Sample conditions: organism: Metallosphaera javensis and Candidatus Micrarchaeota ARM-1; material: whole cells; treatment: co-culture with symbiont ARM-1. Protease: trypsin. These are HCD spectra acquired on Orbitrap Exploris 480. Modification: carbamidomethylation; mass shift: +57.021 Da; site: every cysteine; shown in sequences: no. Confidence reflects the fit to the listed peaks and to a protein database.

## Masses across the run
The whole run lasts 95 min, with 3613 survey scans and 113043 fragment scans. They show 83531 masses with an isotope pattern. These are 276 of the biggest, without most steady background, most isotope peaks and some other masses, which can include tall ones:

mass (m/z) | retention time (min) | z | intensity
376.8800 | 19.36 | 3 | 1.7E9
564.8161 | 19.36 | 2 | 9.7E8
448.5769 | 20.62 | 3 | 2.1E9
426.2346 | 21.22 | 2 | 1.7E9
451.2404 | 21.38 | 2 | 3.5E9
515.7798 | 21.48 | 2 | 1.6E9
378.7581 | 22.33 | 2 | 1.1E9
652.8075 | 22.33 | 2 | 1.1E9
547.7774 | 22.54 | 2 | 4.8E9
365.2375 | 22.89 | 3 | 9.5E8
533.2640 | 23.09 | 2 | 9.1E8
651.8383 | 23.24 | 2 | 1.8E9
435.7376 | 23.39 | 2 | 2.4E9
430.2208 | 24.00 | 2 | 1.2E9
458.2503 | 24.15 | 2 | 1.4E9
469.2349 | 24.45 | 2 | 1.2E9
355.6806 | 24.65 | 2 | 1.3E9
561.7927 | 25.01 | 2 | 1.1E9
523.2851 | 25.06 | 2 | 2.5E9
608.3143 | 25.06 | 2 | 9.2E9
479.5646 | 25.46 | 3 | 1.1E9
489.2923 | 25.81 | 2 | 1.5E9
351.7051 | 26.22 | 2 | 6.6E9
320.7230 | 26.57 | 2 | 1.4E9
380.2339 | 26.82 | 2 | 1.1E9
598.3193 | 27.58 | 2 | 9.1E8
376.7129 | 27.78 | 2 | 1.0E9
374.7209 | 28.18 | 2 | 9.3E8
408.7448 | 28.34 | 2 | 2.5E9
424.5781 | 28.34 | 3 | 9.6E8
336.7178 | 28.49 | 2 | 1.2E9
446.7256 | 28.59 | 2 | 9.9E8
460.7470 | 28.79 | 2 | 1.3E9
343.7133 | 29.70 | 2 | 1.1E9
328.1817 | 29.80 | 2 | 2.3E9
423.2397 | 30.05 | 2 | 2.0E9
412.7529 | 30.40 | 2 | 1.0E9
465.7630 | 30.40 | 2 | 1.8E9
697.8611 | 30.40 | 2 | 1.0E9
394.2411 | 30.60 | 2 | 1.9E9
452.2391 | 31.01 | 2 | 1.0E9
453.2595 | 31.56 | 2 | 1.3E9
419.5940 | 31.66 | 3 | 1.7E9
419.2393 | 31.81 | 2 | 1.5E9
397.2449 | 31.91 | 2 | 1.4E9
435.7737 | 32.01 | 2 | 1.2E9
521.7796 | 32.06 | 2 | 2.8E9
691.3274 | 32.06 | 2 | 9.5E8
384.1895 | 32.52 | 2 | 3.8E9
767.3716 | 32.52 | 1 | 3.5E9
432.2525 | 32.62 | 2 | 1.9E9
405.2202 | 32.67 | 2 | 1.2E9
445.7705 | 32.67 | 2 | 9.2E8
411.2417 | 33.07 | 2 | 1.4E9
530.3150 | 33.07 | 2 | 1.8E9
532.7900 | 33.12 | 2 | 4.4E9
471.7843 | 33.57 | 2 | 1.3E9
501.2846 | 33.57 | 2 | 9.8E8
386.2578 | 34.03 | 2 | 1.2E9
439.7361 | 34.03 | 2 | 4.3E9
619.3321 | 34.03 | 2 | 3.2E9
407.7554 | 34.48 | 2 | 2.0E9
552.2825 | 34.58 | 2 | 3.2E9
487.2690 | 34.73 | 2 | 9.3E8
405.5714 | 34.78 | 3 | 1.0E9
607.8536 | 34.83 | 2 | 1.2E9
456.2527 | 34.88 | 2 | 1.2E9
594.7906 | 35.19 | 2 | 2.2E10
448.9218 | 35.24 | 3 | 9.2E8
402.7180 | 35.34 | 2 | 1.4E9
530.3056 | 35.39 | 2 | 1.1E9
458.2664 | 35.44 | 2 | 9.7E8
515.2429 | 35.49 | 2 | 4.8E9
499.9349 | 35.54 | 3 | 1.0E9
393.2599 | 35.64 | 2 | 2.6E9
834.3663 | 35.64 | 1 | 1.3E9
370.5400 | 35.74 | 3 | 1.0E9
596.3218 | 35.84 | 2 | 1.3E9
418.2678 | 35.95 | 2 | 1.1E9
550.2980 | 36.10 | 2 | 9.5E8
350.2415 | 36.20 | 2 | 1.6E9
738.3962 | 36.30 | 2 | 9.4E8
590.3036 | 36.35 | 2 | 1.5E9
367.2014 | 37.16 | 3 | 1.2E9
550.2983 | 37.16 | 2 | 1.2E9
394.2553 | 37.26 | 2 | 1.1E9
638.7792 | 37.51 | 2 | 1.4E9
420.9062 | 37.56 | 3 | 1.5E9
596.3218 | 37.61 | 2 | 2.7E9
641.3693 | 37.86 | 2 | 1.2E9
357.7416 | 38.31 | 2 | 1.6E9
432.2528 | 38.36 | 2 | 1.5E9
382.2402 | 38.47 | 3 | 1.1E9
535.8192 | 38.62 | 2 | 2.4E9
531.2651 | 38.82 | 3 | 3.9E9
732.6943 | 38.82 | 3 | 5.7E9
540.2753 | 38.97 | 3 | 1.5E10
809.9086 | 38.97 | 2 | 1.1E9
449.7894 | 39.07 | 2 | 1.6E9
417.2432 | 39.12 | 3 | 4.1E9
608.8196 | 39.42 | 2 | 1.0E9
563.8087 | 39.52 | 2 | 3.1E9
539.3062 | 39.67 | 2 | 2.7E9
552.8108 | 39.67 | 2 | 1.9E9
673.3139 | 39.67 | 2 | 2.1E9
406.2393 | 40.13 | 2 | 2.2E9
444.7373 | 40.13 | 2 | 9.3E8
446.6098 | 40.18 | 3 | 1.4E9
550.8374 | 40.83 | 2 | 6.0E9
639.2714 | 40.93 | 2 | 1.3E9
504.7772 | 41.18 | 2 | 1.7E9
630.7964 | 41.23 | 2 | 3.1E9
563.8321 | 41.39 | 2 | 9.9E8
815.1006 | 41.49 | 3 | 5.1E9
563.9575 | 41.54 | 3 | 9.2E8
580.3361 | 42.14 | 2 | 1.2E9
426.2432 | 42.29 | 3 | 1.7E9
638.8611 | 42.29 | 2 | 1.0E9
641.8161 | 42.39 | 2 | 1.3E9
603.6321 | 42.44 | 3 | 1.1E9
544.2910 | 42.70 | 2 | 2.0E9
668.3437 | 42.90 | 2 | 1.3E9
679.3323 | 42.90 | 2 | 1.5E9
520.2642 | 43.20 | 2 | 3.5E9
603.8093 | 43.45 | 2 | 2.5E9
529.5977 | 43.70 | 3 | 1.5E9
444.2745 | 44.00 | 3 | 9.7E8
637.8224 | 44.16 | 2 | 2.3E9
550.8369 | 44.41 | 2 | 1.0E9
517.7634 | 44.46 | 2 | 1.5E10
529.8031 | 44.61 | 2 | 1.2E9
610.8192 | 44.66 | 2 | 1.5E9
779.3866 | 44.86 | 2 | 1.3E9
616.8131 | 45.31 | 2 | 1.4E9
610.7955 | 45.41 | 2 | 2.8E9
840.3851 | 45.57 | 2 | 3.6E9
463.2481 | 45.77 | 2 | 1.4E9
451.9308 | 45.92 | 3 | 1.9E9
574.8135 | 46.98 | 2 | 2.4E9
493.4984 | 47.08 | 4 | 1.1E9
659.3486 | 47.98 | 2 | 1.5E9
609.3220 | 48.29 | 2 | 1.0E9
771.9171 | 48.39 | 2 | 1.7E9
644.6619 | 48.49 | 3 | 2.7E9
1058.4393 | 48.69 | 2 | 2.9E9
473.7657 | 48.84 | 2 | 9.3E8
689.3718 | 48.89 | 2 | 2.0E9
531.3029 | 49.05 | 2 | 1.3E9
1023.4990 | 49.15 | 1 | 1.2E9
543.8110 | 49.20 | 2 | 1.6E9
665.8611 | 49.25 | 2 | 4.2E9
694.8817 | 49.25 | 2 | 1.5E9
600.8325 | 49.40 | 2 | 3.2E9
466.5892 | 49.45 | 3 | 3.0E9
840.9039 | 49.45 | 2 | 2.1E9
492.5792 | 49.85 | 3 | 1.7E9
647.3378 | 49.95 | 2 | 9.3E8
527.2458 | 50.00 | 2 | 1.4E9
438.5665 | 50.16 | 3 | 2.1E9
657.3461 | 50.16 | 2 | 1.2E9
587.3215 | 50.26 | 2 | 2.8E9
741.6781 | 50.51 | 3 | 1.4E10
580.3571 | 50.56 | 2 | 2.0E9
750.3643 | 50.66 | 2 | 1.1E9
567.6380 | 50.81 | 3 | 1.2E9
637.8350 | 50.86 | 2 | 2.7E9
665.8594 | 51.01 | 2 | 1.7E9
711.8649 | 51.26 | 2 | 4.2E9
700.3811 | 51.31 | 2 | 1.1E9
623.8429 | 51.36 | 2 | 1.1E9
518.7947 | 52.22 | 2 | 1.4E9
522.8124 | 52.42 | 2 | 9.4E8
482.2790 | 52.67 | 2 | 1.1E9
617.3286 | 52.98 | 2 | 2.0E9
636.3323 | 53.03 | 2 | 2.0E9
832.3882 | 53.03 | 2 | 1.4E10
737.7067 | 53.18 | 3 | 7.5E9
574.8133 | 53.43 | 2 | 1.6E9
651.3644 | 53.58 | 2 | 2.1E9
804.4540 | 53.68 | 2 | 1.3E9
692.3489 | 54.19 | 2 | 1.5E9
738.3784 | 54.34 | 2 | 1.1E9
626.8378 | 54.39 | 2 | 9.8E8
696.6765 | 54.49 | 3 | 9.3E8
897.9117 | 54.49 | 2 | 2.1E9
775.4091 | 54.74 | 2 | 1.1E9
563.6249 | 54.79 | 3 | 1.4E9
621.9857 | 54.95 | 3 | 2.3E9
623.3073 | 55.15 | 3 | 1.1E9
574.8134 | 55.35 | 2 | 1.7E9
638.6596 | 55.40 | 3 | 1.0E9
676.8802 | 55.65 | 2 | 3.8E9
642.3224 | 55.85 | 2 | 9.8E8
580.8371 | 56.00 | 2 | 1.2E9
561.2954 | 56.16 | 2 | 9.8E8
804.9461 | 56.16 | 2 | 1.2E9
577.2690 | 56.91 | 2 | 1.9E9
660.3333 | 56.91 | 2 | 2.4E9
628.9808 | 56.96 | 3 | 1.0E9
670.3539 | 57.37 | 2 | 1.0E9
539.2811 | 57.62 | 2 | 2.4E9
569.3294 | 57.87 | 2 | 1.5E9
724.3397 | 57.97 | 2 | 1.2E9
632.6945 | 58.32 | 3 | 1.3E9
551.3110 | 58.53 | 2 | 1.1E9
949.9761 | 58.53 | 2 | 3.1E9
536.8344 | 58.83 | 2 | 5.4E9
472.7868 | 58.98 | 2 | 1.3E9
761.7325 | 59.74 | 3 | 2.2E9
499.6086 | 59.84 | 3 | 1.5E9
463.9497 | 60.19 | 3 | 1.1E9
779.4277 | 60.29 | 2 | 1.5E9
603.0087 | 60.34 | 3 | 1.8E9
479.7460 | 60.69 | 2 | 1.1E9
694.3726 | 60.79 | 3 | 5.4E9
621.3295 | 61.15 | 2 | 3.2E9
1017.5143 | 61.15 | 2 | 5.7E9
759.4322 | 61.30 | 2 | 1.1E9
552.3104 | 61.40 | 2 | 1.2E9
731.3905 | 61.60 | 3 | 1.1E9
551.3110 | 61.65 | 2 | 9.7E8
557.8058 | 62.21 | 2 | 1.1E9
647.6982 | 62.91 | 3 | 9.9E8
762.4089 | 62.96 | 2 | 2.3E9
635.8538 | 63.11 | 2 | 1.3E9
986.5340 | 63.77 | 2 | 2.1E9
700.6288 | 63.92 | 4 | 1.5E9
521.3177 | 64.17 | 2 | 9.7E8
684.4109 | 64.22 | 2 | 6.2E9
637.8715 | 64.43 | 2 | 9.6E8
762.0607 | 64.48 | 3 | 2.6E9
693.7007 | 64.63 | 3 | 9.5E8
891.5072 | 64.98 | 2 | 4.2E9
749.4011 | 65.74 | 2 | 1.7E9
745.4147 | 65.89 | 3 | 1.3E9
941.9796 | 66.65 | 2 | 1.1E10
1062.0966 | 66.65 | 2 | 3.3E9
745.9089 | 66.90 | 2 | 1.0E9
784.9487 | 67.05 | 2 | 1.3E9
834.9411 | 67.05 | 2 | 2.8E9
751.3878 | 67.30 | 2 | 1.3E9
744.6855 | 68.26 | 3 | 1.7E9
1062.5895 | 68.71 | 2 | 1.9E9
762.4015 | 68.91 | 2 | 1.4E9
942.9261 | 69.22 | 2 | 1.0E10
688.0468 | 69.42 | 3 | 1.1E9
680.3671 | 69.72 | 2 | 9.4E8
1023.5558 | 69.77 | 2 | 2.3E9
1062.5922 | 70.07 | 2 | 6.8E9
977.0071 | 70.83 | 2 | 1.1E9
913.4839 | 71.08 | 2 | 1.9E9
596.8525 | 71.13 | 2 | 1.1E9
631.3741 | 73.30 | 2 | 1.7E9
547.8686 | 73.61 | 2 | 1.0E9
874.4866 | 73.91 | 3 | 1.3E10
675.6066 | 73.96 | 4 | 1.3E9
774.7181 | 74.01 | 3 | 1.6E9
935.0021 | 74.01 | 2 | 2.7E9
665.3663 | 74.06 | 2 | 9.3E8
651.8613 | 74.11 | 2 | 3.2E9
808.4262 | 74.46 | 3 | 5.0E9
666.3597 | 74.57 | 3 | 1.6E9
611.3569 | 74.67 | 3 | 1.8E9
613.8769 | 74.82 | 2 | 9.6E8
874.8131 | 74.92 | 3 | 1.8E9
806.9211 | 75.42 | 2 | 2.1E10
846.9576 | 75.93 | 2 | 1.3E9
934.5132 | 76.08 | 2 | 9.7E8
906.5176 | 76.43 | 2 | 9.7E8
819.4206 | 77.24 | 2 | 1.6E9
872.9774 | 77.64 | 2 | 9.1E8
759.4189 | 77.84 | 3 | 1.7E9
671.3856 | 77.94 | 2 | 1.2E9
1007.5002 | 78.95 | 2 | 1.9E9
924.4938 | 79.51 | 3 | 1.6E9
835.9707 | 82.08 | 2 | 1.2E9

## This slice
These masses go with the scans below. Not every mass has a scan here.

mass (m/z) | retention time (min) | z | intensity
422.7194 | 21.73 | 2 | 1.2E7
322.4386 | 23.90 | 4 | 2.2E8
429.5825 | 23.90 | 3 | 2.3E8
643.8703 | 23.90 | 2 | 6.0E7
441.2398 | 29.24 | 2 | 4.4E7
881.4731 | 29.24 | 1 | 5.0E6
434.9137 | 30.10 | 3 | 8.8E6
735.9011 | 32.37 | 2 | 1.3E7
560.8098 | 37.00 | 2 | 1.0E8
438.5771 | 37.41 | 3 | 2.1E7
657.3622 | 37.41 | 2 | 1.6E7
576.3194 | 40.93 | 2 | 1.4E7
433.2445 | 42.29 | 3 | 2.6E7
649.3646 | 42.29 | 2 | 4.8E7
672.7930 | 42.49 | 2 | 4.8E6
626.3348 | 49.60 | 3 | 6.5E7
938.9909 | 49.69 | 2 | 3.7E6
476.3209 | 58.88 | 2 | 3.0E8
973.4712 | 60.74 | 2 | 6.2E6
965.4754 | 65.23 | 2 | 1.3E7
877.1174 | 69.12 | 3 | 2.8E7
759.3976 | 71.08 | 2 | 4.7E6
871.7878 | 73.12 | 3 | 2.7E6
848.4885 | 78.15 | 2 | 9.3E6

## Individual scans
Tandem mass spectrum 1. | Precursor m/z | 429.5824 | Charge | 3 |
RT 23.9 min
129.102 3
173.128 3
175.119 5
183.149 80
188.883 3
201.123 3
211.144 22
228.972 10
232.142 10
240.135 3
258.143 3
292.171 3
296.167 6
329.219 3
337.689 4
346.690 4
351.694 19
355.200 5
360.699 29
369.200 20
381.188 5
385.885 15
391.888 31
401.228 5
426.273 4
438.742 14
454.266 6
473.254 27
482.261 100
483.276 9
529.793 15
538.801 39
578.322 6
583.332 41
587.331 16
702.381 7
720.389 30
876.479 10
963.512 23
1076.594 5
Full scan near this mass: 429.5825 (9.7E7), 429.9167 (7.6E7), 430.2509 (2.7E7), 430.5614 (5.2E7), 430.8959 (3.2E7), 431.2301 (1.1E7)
Annotated peaks:
173.128: internal IS-CO
175.119: y1
183.149: a2
201.123: internal IS
211.144: b2
232.142: y2
240.135: internal ISG-H2O
258.143: internal ISG
292.171: y5²⁺
351.694: y6-H2O²⁺
355.200: internal PISG
360.699: y6²⁺
369.200: y3
381.188: internal SGVH
391.888: y11³⁺
401.228: y7-H2O²⁺
438.742: y8²⁺
454.266: internal PISGV
473.254: y9-H2O²⁺
482.261: y9²⁺
529.793: y10-H2O²⁺
538.801: y10²⁺
578.322: y11-H2O²⁺
583.332: y5
587.331: y11²⁺
702.381: y6-H2O
720.389: y6
876.479: y8
963.512: y9
1076.594: y10
Proposed sequence: LPISGVHTLHGR, probability 99%

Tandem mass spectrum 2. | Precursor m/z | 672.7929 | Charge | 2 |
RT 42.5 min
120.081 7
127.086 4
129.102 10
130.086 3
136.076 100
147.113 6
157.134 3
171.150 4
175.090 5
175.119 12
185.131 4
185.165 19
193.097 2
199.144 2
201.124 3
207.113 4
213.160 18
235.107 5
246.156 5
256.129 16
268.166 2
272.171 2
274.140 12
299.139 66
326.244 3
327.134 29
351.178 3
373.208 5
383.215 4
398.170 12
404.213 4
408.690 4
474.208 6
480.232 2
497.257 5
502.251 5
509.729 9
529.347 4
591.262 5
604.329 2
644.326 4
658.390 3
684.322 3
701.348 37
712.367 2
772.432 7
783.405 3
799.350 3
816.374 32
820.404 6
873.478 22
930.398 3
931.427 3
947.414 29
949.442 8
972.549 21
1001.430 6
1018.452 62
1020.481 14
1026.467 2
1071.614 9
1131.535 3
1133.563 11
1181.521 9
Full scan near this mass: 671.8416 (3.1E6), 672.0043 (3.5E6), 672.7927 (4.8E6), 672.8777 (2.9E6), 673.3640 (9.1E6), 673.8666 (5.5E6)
Annotated peaks:
120.081: F immonium
136.076: Y immonium
175.119: y1
207.113: internal YA-CO
235.107: internal YA
246.156: y2
299.139: a2
327.134: b2
351.178: y6²⁺
383.215: y3
398.170: b3
408.690: y7²⁺
474.208: y8²⁺
480.232: y4-NH3
497.257: y4
509.729: y9²⁺
591.262: y10²⁺
644.326: y5
684.322: y6-NH3
701.348: y6
799.350: y7-NH3
816.374: y7
947.414: y8
1001.430: y9-NH3
1018.452: y9
1181.521: y10
Proposed sequence: YYAMDGFNHAR, probability 99%

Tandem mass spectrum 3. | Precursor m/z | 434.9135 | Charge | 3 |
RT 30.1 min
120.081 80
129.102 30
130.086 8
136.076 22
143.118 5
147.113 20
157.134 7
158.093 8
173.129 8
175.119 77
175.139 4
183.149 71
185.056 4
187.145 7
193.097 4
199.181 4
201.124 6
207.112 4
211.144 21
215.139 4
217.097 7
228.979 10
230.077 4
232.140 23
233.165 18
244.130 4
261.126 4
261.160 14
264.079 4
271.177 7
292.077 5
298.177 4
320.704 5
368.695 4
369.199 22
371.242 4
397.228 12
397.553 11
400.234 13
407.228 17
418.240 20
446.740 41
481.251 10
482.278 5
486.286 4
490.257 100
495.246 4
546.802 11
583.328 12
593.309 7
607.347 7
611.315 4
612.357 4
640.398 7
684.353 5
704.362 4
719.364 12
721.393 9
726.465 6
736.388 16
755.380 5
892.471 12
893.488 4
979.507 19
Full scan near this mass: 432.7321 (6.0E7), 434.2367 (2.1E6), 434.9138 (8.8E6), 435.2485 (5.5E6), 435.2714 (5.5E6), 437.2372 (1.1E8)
Relative to scan 1, this peptide measures about 15.99 Da heavier. Recurring here: that scan's b2, y1, y2, y3 and y5. Shifted by that mass, divided by the ion's charge: scan 1's y6 to 736.388, y6²⁺ to 368.695, y8 to 892.471, y8²⁺ to 446.740, y9 to 979.507.
Annotated peaks:
158.093: y1-NH3
173.129: internal IS-CO
175.119: y1
183.149: a2
187.145: internal TL-CO
201.124: internal IS
211.144: b2
215.139: internal TL
232.140: y2
244.130: internal SGV
298.177: internal PIS
368.695: y6²⁺
369.199: y3
446.740: y8²⁺
481.251: y9-H2O²⁺
482.278: y4
490.257: y9²⁺
546.802: y10²⁺
583.328: y5
719.364: y6-NH3
736.388: y6
892.471: y8
979.507: y9
Proposed sequence: LPISGVH[Oxidation]TLHGR, probability 90%

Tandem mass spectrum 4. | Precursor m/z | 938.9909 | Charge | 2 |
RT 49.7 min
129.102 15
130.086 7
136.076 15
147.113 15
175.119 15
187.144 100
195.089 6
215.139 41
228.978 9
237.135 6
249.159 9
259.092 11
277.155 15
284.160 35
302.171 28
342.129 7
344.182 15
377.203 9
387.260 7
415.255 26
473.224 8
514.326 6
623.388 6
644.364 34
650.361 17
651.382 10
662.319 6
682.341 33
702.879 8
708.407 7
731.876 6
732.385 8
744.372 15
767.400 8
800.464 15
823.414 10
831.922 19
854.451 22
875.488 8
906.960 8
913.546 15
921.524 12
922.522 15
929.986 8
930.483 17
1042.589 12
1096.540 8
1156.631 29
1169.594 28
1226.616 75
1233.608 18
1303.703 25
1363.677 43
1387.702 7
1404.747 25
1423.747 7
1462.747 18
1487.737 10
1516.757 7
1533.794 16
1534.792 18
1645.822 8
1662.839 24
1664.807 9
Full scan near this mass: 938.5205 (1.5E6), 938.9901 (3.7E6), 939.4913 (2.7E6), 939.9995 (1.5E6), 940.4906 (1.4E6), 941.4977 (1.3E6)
Annotated peaks:
136.076: Y immonium
175.119: y1
284.160: b3-H2O
302.171: b3
387.260: a4
415.255: b4
514.326: b5
623.388: a6
651.382: b6
682.341: y12²⁺
708.407: b7
731.876: y13²⁺
929.986: p-H2O²⁺
930.483: p-NH3²⁺
1169.594: y10
1226.616: y11
1363.677: y12
1462.747: y13
Proposed sequence: STLIVHGPNTSAFTLYR, probability 80% or anything else, probability 20%

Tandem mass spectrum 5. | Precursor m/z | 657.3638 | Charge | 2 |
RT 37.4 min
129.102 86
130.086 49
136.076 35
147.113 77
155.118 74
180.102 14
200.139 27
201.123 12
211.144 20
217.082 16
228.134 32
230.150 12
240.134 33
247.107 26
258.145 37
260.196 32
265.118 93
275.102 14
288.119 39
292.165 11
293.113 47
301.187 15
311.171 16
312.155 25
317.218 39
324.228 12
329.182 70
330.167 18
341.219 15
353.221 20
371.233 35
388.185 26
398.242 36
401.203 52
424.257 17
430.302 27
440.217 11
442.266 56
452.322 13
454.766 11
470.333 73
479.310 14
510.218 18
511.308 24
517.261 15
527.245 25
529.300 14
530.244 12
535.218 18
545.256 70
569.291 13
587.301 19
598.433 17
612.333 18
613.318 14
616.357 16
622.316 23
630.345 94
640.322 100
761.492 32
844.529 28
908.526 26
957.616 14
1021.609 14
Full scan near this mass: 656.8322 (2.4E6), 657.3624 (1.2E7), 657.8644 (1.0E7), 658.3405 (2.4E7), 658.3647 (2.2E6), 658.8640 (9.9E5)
Annotated peaks:
129.102: y1-H2O
130.086: y1-NH3
136.076: Y immonium
147.113: y1
260.196: y2
265.118: a2
275.102: b2-H2O
293.113: b2
324.228: internal PLI
388.185: b3-H2O
452.322: y4-H2O
454.766: y7²⁺
470.333: y4
479.310: y8-CH4SO²⁺
511.308: y8²⁺
535.218: b4-H2O
598.433: y5
761.492: y6
844.529: y7-CH4SO
908.526: y7
957.616: y8-CH4SO
1021.609: y8
Proposed sequence: EYLM[Oxidation]YKPLIK, probability 99%

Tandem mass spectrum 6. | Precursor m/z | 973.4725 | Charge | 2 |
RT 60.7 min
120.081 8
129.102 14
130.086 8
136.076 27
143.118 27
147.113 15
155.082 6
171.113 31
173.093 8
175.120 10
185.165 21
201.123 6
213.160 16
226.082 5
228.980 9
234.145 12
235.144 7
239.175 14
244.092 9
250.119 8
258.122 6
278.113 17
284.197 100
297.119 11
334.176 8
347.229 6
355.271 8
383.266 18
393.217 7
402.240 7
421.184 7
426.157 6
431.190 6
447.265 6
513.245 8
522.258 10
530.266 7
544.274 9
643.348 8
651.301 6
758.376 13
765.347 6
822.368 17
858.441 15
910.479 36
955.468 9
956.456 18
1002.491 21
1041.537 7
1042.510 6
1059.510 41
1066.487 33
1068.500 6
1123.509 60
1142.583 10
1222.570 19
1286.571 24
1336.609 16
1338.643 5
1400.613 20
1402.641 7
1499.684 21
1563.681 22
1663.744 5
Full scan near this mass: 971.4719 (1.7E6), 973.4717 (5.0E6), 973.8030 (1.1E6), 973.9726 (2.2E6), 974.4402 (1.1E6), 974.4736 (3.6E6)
Annotated peaks:
120.081: F immonium
129.102: y1-H2O
130.086: y1-NH3
136.076: Y immonium
143.118: a2
147.113: y1
155.082: internal GP
171.113: b2
185.165: internal LV-CO
213.160: internal LV
226.082: internal NE-H2O
244.092: internal NE
250.119: internal YN-CO
278.113: internal YN
284.197: b3
355.271: a4
383.266: b4
393.217: y3
522.258: y4
643.348: b6-NH3
651.301: y5
765.347: y6
822.368: y7
1002.491: y9-CH4SO
1059.510: y10-CH4SO
1066.487: y9
1123.509: y10
1222.570: y11-CH4SO
1286.571: y11
1336.609: y12-CH4SO
1400.613: y12
1499.684: y13-CH4SO
1563.681: y13
Proposed sequence: GILVYNYGPFGNEEM[Oxidation]VK, probability 99%

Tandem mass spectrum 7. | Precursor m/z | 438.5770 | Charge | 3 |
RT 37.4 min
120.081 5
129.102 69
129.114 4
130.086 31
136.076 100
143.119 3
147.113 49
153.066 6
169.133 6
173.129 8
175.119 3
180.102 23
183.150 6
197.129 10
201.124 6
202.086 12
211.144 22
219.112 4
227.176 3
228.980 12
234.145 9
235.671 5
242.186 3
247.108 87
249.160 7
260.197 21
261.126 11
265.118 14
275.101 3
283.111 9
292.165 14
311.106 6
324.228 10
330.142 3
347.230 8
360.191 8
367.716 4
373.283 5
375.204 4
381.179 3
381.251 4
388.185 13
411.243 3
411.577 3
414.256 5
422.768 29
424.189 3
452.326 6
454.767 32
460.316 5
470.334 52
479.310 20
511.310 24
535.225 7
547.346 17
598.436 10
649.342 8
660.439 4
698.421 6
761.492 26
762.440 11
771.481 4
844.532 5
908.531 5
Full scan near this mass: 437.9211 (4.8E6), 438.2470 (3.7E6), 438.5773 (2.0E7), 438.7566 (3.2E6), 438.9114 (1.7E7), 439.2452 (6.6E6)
Same neutral mass as scan 5, in a different charge state and at about the same time. Shared peaks include that scan's y1, y2, y4, y5, y6, y7, y7²⁺ and y8²⁺.
Annotated peaks:
129.102: y1-H2O
130.086: y1-NH3
136.076: Y immonium
147.113: y1
183.150: internal PL-CO
211.144: internal PL
227.176: internal LI
235.671: y4²⁺
242.186: y2-H2O
260.197: y2
261.126: internal LM[Oxidation]
265.118: a2
275.101: b2-H2O
283.111: internal M[Oxidation]Y-CO
292.165: internal YK
311.106: internal M[Oxidation]Y
324.228: internal PLI
373.283: y3
381.251: y6²⁺
388.185: b3-H2O
422.768: y7-CH4SO²⁺
424.189: internal YLM[Oxidation]
452.326: y4-H2O
454.767: y7²⁺
470.334: y4
479.310: y8-CH4SO²⁺
511.310: y8²⁺
535.225: b4-H2O
598.436: y5
761.492: y6
844.532: y7-CH4SO
908.531: y7
Proposed sequence: EYLM[Oxidation]YKPLIK, probability 99%

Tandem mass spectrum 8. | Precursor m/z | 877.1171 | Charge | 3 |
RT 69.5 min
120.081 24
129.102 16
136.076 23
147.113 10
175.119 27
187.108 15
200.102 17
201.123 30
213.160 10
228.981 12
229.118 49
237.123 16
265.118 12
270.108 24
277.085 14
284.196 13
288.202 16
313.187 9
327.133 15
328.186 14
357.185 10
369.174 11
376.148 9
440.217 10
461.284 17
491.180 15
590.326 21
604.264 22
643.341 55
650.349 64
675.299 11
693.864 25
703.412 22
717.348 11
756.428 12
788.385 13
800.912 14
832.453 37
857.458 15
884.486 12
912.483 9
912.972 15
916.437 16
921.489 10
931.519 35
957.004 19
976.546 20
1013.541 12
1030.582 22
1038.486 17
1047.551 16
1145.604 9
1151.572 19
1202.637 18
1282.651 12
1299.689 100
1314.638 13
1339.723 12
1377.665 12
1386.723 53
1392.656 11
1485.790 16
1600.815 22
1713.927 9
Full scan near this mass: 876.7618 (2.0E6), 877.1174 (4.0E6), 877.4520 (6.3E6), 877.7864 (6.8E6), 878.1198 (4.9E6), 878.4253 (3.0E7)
Annotated peaks:
129.102: y1-H2O
147.113: y1
187.108: internal VS
200.102: internal AQ
201.123: a2
229.118: b2
270.108: internal PGD
277.085: internal EM[Oxidation]
313.187: internal LAQ
328.186: b3
369.174: internal PGDV
461.284: y4
491.180: internal DVEM[Oxidation]
590.326: y5
604.264: b5
650.349: y12²⁺
693.864: y13²⁺
703.412: y6
717.348: b6
788.385: b7
800.912: y15²⁺
832.453: y7
857.458: y16²⁺
912.483: y17-H2O²⁺
912.972: y17-NH3²⁺
916.437: b8
921.489: y17²⁺
931.519: y8
957.004: y18²⁺
1013.541: y19²⁺
1030.582: y9
1151.572: y21²⁺
1202.637: y11
1282.651: y12-NH3
1299.689: y12
1386.723: y13
1485.790: y14
1600.815: y15
Proposed sequence: IDVEM[Oxidation]LAQIDVSPGDVVEIEGTRK, probability 99%
Probable co-eluting peptide: DIFSNEYQIPEELR (2+), giving y1 175.119, y2 288.202, y5 643.341, y6 756.428, y7 884.486, y8 1047.551, y11 1377.665

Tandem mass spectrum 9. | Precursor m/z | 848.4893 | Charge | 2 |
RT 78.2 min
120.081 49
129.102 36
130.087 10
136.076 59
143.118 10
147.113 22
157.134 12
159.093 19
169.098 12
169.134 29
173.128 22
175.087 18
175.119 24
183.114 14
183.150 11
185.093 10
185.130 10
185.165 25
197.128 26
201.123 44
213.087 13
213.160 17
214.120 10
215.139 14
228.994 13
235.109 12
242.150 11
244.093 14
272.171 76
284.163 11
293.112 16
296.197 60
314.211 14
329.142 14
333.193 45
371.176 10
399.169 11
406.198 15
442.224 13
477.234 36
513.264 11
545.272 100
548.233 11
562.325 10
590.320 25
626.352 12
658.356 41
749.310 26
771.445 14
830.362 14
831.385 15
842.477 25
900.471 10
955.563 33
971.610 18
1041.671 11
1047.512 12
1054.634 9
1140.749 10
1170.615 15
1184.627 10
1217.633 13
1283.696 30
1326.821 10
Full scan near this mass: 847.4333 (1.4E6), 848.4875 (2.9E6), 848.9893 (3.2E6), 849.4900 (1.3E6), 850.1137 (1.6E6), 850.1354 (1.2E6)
Annotated peaks:
129.102: y1-H2O
130.087: y1-NH3
147.113: y1
159.093: W immonium
173.128: a2
183.114: b2-H2O
201.123: b2
296.197: b3-H2O
314.211: b3
333.193: y2
399.169: internal PDW
545.272: y4
658.356: y5
771.445: y6
842.477: y7
955.563: y8
1054.634: y9
1283.696: y11
Proposed sequence: ISLVNDVLAILPDWK, probability 99%

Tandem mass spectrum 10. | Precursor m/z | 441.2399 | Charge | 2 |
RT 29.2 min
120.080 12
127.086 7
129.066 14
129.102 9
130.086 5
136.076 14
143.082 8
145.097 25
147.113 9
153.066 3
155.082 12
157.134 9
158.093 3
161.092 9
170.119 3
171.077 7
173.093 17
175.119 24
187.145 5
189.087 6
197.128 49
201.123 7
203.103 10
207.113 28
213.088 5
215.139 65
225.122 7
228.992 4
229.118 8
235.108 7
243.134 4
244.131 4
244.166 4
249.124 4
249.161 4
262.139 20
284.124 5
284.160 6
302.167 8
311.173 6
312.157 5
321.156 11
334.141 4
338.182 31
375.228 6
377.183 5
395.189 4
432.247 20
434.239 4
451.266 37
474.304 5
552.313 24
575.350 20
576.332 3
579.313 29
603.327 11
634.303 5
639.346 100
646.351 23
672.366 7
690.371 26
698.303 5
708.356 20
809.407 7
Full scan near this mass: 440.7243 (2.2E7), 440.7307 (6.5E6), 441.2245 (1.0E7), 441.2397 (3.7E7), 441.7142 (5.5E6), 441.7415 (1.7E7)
Annotated peaks:
136.076: Y immonium
158.093: y1-NH3
175.119: y1
215.139: a2
225.122: b2-H2O
243.134: b2
302.167: a3
311.173: y5-H2O²⁺
312.157: b3-H2O
321.156: y2-NH3
338.182: y2
434.239: y3-NH3
451.266: y3
552.313: y4
639.346: y5
Proposed sequence: EISTLYR, probability 90%

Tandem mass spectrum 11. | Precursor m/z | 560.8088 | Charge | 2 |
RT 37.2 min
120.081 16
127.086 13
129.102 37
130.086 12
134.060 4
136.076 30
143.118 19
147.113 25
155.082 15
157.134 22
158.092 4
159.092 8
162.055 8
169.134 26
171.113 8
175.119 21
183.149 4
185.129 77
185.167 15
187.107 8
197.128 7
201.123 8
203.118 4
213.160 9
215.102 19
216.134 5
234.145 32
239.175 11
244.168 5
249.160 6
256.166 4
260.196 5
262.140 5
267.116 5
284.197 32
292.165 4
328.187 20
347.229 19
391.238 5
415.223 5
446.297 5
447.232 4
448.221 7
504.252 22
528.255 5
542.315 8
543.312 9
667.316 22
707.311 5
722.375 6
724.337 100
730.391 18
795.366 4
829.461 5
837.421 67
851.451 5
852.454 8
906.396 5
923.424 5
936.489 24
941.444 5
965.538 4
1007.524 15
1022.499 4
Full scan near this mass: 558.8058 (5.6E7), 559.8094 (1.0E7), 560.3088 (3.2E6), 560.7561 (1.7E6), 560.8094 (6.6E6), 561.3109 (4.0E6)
Annotated peaks:
136.076: Y immonium
143.118: internal AV-CO
157.134: a2
158.092: y1-NH3
171.113: internal AV
175.119: y1
185.129: b2
213.160: internal VL
284.197: b3
447.232: y4
504.252: y5
667.316: y6
707.311: y7-NH3
724.337: y7
837.421: y8
936.489: y9
1007.524: y10
Proposed sequence: IAVLGYGSQGR, probability 99%

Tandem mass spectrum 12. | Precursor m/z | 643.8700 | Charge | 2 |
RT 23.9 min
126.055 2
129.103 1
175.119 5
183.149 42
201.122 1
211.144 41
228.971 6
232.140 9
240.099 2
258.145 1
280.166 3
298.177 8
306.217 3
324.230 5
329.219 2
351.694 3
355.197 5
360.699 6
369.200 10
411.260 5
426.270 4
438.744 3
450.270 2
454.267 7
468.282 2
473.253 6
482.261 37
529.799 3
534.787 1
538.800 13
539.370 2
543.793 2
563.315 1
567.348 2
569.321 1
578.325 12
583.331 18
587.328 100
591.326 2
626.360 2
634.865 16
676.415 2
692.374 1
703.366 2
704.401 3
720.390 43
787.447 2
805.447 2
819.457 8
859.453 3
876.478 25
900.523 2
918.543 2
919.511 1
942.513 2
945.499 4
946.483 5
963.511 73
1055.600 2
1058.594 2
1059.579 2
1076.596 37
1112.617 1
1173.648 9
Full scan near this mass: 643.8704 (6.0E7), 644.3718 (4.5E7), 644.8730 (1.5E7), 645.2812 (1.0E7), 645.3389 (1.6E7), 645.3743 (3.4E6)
Same neutral mass as scan 1, at another charge and at about the same time. The peaks in common include scan 1's y6²⁺, y8, y8²⁺, y9, y9²⁺, y10, y10²⁺ and y11²⁺.
Annotated peaks:
175.119: y1
183.149: a2
201.122: internal IS
211.144: b2
232.140: y2
258.145: internal ISG
280.166: internal PIS-H2O
298.177: internal PIS
306.217: b3-H2O
324.230: b3
351.694: y6-H2O²⁺
355.197: internal PISG
360.699: y6²⁺
369.200: y3
411.260: b4
438.744: y8²⁺
450.270: b5-H2O
454.267: internal PISGV
468.282: b5
473.253: y9-H2O²⁺
482.261: y9²⁺
529.799: y10-H2O²⁺
538.800: y10²⁺
567.348: b6
578.325: y11-H2O²⁺
583.331: y5
587.328: y11²⁺
591.326: internal PISGVH
634.865: p-H2O²⁺
703.366: y6-NH3
720.390: y6
787.447: b8-H2O
819.457: y7
859.453: y8-NH3
876.478: y8
900.523: b9-H2O
918.543: b9
945.499: y9-H2O
946.483: y9-NH3
963.511: y9
1055.600: b10
1058.594: y10-H2O
1076.596: y10
1112.617: b11
1173.648: y11
Proposed sequence: LPISGVHTLHGR, probability 99%

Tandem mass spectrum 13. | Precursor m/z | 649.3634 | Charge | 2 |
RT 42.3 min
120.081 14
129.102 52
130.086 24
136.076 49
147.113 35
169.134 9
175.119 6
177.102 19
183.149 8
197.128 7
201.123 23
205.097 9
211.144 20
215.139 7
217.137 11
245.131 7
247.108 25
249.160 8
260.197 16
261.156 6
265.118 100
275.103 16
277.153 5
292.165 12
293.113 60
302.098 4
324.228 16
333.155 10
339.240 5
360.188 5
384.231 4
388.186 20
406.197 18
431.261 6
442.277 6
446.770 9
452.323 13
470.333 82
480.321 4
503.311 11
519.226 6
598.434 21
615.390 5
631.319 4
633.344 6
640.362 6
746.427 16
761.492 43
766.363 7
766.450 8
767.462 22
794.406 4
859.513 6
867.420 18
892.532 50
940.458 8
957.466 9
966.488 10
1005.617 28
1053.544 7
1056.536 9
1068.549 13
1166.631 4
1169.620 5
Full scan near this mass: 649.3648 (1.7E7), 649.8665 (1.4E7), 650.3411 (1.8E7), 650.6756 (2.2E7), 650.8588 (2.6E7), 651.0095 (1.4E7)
Compared with scan 7, the neutral mass is about 16.00 Da lighter. Recurring here: that scan's y1, y2, y4, y5 and y6. Shifted by that mass, divided by the ion's charge: that scan's y7 to 892.532, y7²⁺ to 446.770, y8²⁺ to 503.311.
Annotated peaks:
129.102: y1-H2O
130.086: y1-NH3
136.076: Y immonium
147.113: y1
183.149: internal PL-CO
211.144: internal PL
217.137: internal LM-CO
245.131: internal LM
249.160: internal YL-CO
260.197: y2
265.118: a2
275.103: b2-H2O
277.153: internal YL
292.165: internal YK
293.113: b2
324.228: internal PLI
339.240: internal KPL
388.186: b3-H2O
406.197: b3
446.770: y7²⁺
452.323: y4-H2O
470.333: y4
503.311: y8²⁺
519.226: b4-H2O
598.434: y5
640.362: p-H2O²⁺
761.492: y6
892.532: y7
1005.617: y8
Proposed sequence: EYLMYKPLIK, probability 99%

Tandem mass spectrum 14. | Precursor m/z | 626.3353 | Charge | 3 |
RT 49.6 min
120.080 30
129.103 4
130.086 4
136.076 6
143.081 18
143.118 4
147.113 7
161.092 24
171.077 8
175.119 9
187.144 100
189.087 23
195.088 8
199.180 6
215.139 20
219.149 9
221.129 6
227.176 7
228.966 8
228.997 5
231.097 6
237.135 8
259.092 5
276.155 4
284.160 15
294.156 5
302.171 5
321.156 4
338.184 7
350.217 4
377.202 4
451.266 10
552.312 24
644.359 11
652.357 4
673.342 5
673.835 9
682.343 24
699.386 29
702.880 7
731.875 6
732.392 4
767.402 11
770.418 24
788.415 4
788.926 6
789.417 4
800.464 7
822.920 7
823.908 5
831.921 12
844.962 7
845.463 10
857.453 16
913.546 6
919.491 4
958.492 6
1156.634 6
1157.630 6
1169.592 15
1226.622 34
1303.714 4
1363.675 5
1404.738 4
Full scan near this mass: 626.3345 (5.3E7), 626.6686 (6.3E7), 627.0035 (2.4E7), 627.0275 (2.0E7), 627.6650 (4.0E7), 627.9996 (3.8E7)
Annotated peaks:
120.080: F immonium
136.076: Y immonium
161.092: a2
171.077: b2-H2O
175.119: y1
187.144: internal TL-CO
189.087: b2
195.088: internal HG
199.180: internal LI-CO
215.139: internal TL
227.176: internal LI
237.135: internal VH
284.160: b3-H2O
294.156: internal VHG
302.171: b3
321.156: y2-NH3
338.184: y2
350.217: internal IVH
377.202: y6-NH3²⁺
451.266: y3
552.312: y4
673.342: y12-H2O²⁺
673.835: y12-NH3²⁺
682.343: y12²⁺
699.386: y5
731.875: y13²⁺
770.418: y6
788.415: y14²⁺
844.962: y15²⁺
845.463: y15²⁺ M+1
857.453: y7
919.491: b9
958.492: y8
1169.592: y10
1226.622: y11
1363.675: y12
Proposed sequence: STLIVHGPNTSAFTLYR, probability 99%

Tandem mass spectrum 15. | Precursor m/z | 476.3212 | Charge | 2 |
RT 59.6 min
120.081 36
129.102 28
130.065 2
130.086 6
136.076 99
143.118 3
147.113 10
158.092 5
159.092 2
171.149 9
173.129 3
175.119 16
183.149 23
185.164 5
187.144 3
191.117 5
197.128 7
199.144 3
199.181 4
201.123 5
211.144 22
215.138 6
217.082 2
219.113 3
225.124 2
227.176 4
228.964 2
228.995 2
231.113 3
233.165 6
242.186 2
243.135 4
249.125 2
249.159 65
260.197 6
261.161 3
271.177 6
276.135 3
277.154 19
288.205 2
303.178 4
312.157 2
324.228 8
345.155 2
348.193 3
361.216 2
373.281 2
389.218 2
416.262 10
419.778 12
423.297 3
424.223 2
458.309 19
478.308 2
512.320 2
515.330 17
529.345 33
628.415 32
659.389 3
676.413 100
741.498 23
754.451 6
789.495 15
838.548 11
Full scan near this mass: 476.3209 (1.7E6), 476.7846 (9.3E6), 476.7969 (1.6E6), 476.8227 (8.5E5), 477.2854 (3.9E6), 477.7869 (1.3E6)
Annotated peaks:
158.092: y1-NH3
175.119: y1
183.149: a2
211.144: b2
303.178: y3
324.228: b3
416.262: y4
419.778: y8²⁺
423.297: internal PLLV
515.330: y5
628.415: y6
741.498: y7
838.548: y8
Proposed sequence: IPLLVLAGR, probability 90% or IPLLVIAGR, probability 10%
The sequence fits with Ile and with Leu.
Probable co-eluting peptide: YLFAGILR (2+), giving b2 277.154, y2 288.205, b3 424.223, y4 458.309, y5 529.345, y6 676.413, y7 789.495

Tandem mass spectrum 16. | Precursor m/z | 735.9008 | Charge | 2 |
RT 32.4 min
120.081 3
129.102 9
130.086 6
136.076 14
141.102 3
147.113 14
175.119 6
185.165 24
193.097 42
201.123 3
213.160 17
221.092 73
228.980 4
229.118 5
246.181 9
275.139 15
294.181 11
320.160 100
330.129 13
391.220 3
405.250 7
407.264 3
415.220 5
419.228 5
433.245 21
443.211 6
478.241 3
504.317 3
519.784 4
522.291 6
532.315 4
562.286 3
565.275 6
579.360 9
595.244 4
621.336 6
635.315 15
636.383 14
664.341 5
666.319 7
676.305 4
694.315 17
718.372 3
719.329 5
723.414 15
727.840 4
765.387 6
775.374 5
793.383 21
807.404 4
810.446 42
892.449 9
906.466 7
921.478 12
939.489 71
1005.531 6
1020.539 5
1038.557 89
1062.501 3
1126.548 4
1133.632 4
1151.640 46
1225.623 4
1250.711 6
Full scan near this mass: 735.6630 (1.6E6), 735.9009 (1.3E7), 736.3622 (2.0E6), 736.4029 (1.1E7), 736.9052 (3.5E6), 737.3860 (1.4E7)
Annotated peaks:
129.102: y1-H2O
130.086: y1-NH3
136.076: Y immonium
147.113: y1
185.165: internal VI-CO
193.097: a2
201.123: internal VE-CO
213.160: internal VI
221.092: b2
229.118: internal VE
246.181: y2
320.160: b3
405.250: a4
433.245: b4
504.317: a5
519.784: y10²⁺
532.315: b5
579.360: y5
636.383: y6
723.414: y7
810.446: y8
892.449: b9
921.478: y9-H2O
939.489: y9
1020.539: y10-H2O
1038.557: y10
1126.548: b11
1133.632: y11-H2O
1151.640: y11
1225.623: b12
1250.711: y12
Proposed sequence: GYVIVESSGPHVVK, probability 99%

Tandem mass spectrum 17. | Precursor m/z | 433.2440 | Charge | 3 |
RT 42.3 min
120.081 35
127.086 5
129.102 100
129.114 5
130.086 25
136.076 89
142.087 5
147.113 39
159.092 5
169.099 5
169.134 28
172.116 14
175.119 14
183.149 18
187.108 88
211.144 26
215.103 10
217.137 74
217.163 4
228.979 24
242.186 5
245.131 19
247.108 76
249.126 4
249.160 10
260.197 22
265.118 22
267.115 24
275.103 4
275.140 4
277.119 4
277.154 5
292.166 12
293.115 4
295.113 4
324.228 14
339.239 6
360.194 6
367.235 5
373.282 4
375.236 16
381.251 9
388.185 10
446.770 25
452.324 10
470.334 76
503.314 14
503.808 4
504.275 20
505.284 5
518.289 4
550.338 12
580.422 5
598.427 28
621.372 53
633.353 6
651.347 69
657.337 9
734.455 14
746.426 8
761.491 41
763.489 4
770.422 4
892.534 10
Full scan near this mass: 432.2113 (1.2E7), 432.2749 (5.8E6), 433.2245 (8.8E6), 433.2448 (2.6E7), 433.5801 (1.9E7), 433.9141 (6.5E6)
Same neutral mass as scan 13, at another charge and at about the same time. Shared peaks include scan 13's y1, y2, y4, y5, y6, y7, y7²⁺ and y8²⁺.
Annotated peaks:
129.102: y1-H2O
130.086: y1-NH3
136.076: Y immonium
147.113: y1
242.186: y2-H2O
260.197: y2
265.118: a2
275.103: b2-H2O
293.115: b2
324.228: internal PLI
339.239: internal KPL
373.282: y3
381.251: y6²⁺
388.185: b3-H2O
446.770: y7²⁺
452.324: y4-H2O
470.334: y4
503.314: y8²⁺
598.427: y5
761.491: y6
892.534: y7
Proposed sequence: EYLMYKPLIK, probability 99%

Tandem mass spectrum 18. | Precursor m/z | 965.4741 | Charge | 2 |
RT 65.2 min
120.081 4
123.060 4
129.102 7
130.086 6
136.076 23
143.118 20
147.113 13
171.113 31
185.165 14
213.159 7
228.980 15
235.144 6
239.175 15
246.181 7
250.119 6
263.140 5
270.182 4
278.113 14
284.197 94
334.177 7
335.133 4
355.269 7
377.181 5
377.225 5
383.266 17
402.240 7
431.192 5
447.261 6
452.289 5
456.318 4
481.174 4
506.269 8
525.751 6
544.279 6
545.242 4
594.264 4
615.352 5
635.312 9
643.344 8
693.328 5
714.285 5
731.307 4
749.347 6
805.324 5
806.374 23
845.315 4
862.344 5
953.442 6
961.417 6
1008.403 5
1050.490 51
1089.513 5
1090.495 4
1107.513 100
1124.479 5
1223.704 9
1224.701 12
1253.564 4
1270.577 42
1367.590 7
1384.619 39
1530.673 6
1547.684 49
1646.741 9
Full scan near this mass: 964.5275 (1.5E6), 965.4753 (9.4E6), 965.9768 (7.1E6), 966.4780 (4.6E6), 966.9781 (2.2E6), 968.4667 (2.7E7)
Compared with scan 6, this peptide measures about 16.00 Da lighter. Shared peaks include scan 6's b2, b3, b4 and y1. Moved by the same mass: scan 6's y3 to 377.225, y4 to 506.269, y5 to 635.312, y6 to 749.347, y7 to 806.374.
Annotated peaks:
120.081: F immonium
129.102: y1-H2O
130.086: y1-NH3
136.076: Y immonium
143.118: a2
147.113: y1
171.113: b2
185.165: internal LV-CO
213.159: internal LV
235.144: internal VY-CO
246.181: y2
250.119: internal YN-CO
263.140: internal VY
278.113: internal YN
284.197: b3
335.133: internal NYG
355.269: a4
377.181: internal VYN
377.225: y3
383.266: b4
506.269: y4
525.751: y9²⁺
635.312: y5
643.344: b6-NH3
749.347: y6
806.374: y7
953.442: y8
1050.490: y9
1089.513: y10-H2O
1090.495: y10-NH3
1107.513: y10
1270.577: y11
1367.590: y12-NH3
1384.619: y12
1547.684: y13
1646.741: y14
Proposed sequence: GILVYNYGPFGNEEMVK, probability 99%

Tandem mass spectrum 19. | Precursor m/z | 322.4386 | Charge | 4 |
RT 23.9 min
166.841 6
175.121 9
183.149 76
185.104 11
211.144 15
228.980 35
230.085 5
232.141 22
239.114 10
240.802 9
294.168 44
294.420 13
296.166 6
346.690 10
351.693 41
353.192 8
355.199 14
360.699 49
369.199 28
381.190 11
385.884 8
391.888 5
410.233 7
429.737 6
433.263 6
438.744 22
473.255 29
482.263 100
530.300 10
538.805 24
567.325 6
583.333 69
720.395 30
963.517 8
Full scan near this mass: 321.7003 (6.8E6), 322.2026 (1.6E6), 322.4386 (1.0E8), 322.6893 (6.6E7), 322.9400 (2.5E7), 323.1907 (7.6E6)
Same neutral mass as scan 1, in a different charge state and at about the same time. Shared peaks include that scan's y5, y6, y6²⁺, y8²⁺, y9, y9²⁺, y10²⁺ and y11³⁺.
Annotated peaks:
175.121: y1
183.149: a2
185.104: y3²⁺
211.144: b2
232.141: y2
239.114: internal HT
240.802: y6³⁺
294.168: y11⁴⁺
294.420: y11⁴⁺ M+1
351.693: y6-H2O²⁺
355.199: internal PISG
360.699: y6²⁺
369.199: y3
381.190: internal SGVH
391.888: y11³⁺
410.233: y7²⁺
429.737: y8-H2O²⁺
438.744: y8²⁺
473.255: y9-H2O²⁺
482.263: y9²⁺
538.805: y10²⁺
583.333: y5
720.395: y6
963.517: y9
Proposed sequence: LPISGVHTLHGR, probability 99%

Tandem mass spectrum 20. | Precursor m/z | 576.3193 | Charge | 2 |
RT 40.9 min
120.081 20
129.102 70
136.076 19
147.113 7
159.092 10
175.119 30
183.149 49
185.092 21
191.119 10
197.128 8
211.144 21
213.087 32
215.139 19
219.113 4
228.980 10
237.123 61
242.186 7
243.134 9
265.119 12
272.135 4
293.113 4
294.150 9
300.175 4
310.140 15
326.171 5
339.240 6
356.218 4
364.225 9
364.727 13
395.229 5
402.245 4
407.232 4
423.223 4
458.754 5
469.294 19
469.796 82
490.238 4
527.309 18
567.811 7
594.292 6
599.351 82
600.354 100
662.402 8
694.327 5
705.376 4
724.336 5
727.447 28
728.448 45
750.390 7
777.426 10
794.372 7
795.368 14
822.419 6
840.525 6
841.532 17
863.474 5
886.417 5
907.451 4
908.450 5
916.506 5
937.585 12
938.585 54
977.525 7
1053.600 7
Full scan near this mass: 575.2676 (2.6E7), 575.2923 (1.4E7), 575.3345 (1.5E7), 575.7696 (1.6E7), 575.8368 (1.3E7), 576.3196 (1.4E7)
Annotated peaks: -
Proposed sequence: none found

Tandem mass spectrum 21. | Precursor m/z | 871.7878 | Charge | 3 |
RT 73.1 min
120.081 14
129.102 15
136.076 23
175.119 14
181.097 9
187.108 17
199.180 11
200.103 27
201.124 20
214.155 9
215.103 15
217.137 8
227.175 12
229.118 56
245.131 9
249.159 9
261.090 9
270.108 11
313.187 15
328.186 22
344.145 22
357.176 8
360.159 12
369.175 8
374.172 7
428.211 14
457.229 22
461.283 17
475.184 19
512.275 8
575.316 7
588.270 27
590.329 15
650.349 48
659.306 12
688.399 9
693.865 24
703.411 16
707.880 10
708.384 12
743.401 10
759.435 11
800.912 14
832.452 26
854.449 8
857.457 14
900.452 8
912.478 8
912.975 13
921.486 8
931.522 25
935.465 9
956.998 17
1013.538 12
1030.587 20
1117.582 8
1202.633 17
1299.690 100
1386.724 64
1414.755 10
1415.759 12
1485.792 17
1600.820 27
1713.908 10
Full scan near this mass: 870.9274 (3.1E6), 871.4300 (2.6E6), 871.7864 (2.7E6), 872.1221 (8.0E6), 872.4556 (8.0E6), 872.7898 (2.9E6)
Compared with scan 8, the neutral mass is about 15.99 Da lighter. Recurring here: scan 8's y13, y13²⁺, y14, y15, y15²⁺, y16²⁺, y17²⁺ and y18²⁺. Moved by the same mass: that scan's b5 to 588.270, b8 to 900.452.
Annotated peaks:
129.102: y1-H2O
187.108: internal VS
200.103: internal AQ
201.124: a2
215.103: internal DV
217.137: internal ML-CO
229.118: b2
245.131: internal ML
261.090: internal EM
270.108: internal PGD
313.187: internal LAQ
328.186: b3
344.145: internal DVE
357.176: internal QID
360.159: internal VEM
369.175: internal PGDV
374.172: internal EML
428.211: internal AQID
457.229: b4
461.283: y4
475.184: internal DVEM
588.270: b5
590.329: y5
650.349: y12²⁺
693.865: y13²⁺
703.411: y6
743.401: y14²⁺
800.912: y15²⁺
832.452: y7
857.457: y16²⁺
900.452: b8
912.478: y17-H2O²⁺
912.975: y17-NH3²⁺
921.486: y17²⁺
931.522: y8
956.998: y18²⁺
1013.538: b9
1030.587: y9
1202.633: y11
1299.690: y12
1386.724: y13
1485.792: y14
1600.820: y15
1713.908: y16
Proposed sequence: IDVEMLAQIDVSPGDVVEIEGTRK, probability 99%

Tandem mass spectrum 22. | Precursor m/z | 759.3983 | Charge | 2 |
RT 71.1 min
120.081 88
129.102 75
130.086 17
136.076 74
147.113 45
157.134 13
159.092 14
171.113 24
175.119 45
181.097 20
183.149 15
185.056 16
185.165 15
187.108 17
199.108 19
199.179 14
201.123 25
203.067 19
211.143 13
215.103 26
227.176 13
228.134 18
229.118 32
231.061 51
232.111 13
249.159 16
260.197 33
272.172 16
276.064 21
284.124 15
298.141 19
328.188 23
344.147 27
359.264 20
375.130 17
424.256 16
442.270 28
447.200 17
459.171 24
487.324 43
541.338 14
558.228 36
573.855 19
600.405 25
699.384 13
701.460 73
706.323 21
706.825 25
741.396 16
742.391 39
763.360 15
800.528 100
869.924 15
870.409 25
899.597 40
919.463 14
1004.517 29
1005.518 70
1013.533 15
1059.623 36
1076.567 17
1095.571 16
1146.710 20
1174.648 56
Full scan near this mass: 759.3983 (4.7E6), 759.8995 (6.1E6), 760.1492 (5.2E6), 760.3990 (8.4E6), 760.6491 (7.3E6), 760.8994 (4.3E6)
Annotated peaks:
129.102: y1-H2O
130.086: y1-NH3
147.113: y1
203.067: a2
228.134: internal GAV
231.061: b2
260.197: y2
344.147: b3
359.264: y3
459.171: b4
487.324: y5
600.405: y6
701.460: y7
800.528: y8
899.597: y9
1059.623: y10
1174.648: y11
Proposed sequence: DDIDCVVTLGAVIK, probability 99%

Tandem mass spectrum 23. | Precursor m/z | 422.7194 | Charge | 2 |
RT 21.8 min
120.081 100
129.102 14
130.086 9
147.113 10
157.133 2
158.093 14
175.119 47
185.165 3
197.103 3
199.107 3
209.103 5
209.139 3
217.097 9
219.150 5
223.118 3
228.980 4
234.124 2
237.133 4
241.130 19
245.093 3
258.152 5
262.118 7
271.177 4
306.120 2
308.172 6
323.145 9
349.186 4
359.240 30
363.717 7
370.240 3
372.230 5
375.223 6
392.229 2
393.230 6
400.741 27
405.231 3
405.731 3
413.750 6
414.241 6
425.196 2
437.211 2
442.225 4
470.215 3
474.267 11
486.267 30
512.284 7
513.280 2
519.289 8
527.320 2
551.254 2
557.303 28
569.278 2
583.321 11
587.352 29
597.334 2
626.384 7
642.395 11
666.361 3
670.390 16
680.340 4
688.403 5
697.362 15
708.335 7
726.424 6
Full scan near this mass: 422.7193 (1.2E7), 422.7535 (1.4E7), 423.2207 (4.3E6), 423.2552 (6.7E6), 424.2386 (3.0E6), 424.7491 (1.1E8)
Annotated peaks:
120.081: F immonium
129.102: y1-H2O
130.086: y1-NH3
147.113: y1
234.124: a2
245.093: b2-NH3
262.118: b2
308.172: internal AHV
323.145: internal NAH
349.186: y6²⁺
375.223: y3
437.211: internal AHVE
470.215: b4
512.284: y4
569.278: b5
583.321: y5
680.340: y6-NH3
697.362: y6
Proposed sequence: FNAHVEK, probability 99%

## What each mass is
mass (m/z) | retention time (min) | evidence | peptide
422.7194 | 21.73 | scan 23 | FNAHVEK
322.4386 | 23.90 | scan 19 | LPISGVHTLHGR
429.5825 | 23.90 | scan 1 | LPISGVHTLHGR
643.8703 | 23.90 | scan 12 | LPISGVHTLHGR
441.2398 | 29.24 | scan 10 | EISTLYR
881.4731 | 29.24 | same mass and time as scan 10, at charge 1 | EISTLYR
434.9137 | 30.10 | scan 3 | LPISGVH[Oxidation]TLHGR
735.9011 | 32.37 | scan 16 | GYVIVESSGPHVVK
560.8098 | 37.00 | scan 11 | IAVLGYGSQGR
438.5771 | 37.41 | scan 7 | EYLM[Oxidation]YKPLIK
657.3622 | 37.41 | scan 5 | EYLM[Oxidation]YKPLIK
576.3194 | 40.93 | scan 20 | unknown
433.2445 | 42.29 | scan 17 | EYLMYKPLIK
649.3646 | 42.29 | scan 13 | EYLMYKPLIK
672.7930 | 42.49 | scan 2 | YYAMDGFNHAR
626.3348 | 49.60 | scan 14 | STLIVHGPNTSAFTLYR
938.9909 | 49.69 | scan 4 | STLIVHGPNTSAFTLYR (uncertain)
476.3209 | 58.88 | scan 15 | IPLLVLAGR
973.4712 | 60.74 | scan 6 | GILVYNYGPFGNEEM[Oxidation]VK
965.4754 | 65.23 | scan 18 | GILVYNYGPFGNEEMVK
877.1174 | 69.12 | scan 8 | IDVEM[Oxidation]LAQIDVSPGDVVEIEGTRK
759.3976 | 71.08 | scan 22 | DDIDCVVTLGAVIK
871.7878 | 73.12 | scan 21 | IDVEMLAQIDVSPGDVVEIEGTRK
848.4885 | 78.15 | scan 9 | ISLVNDVLAILPDWK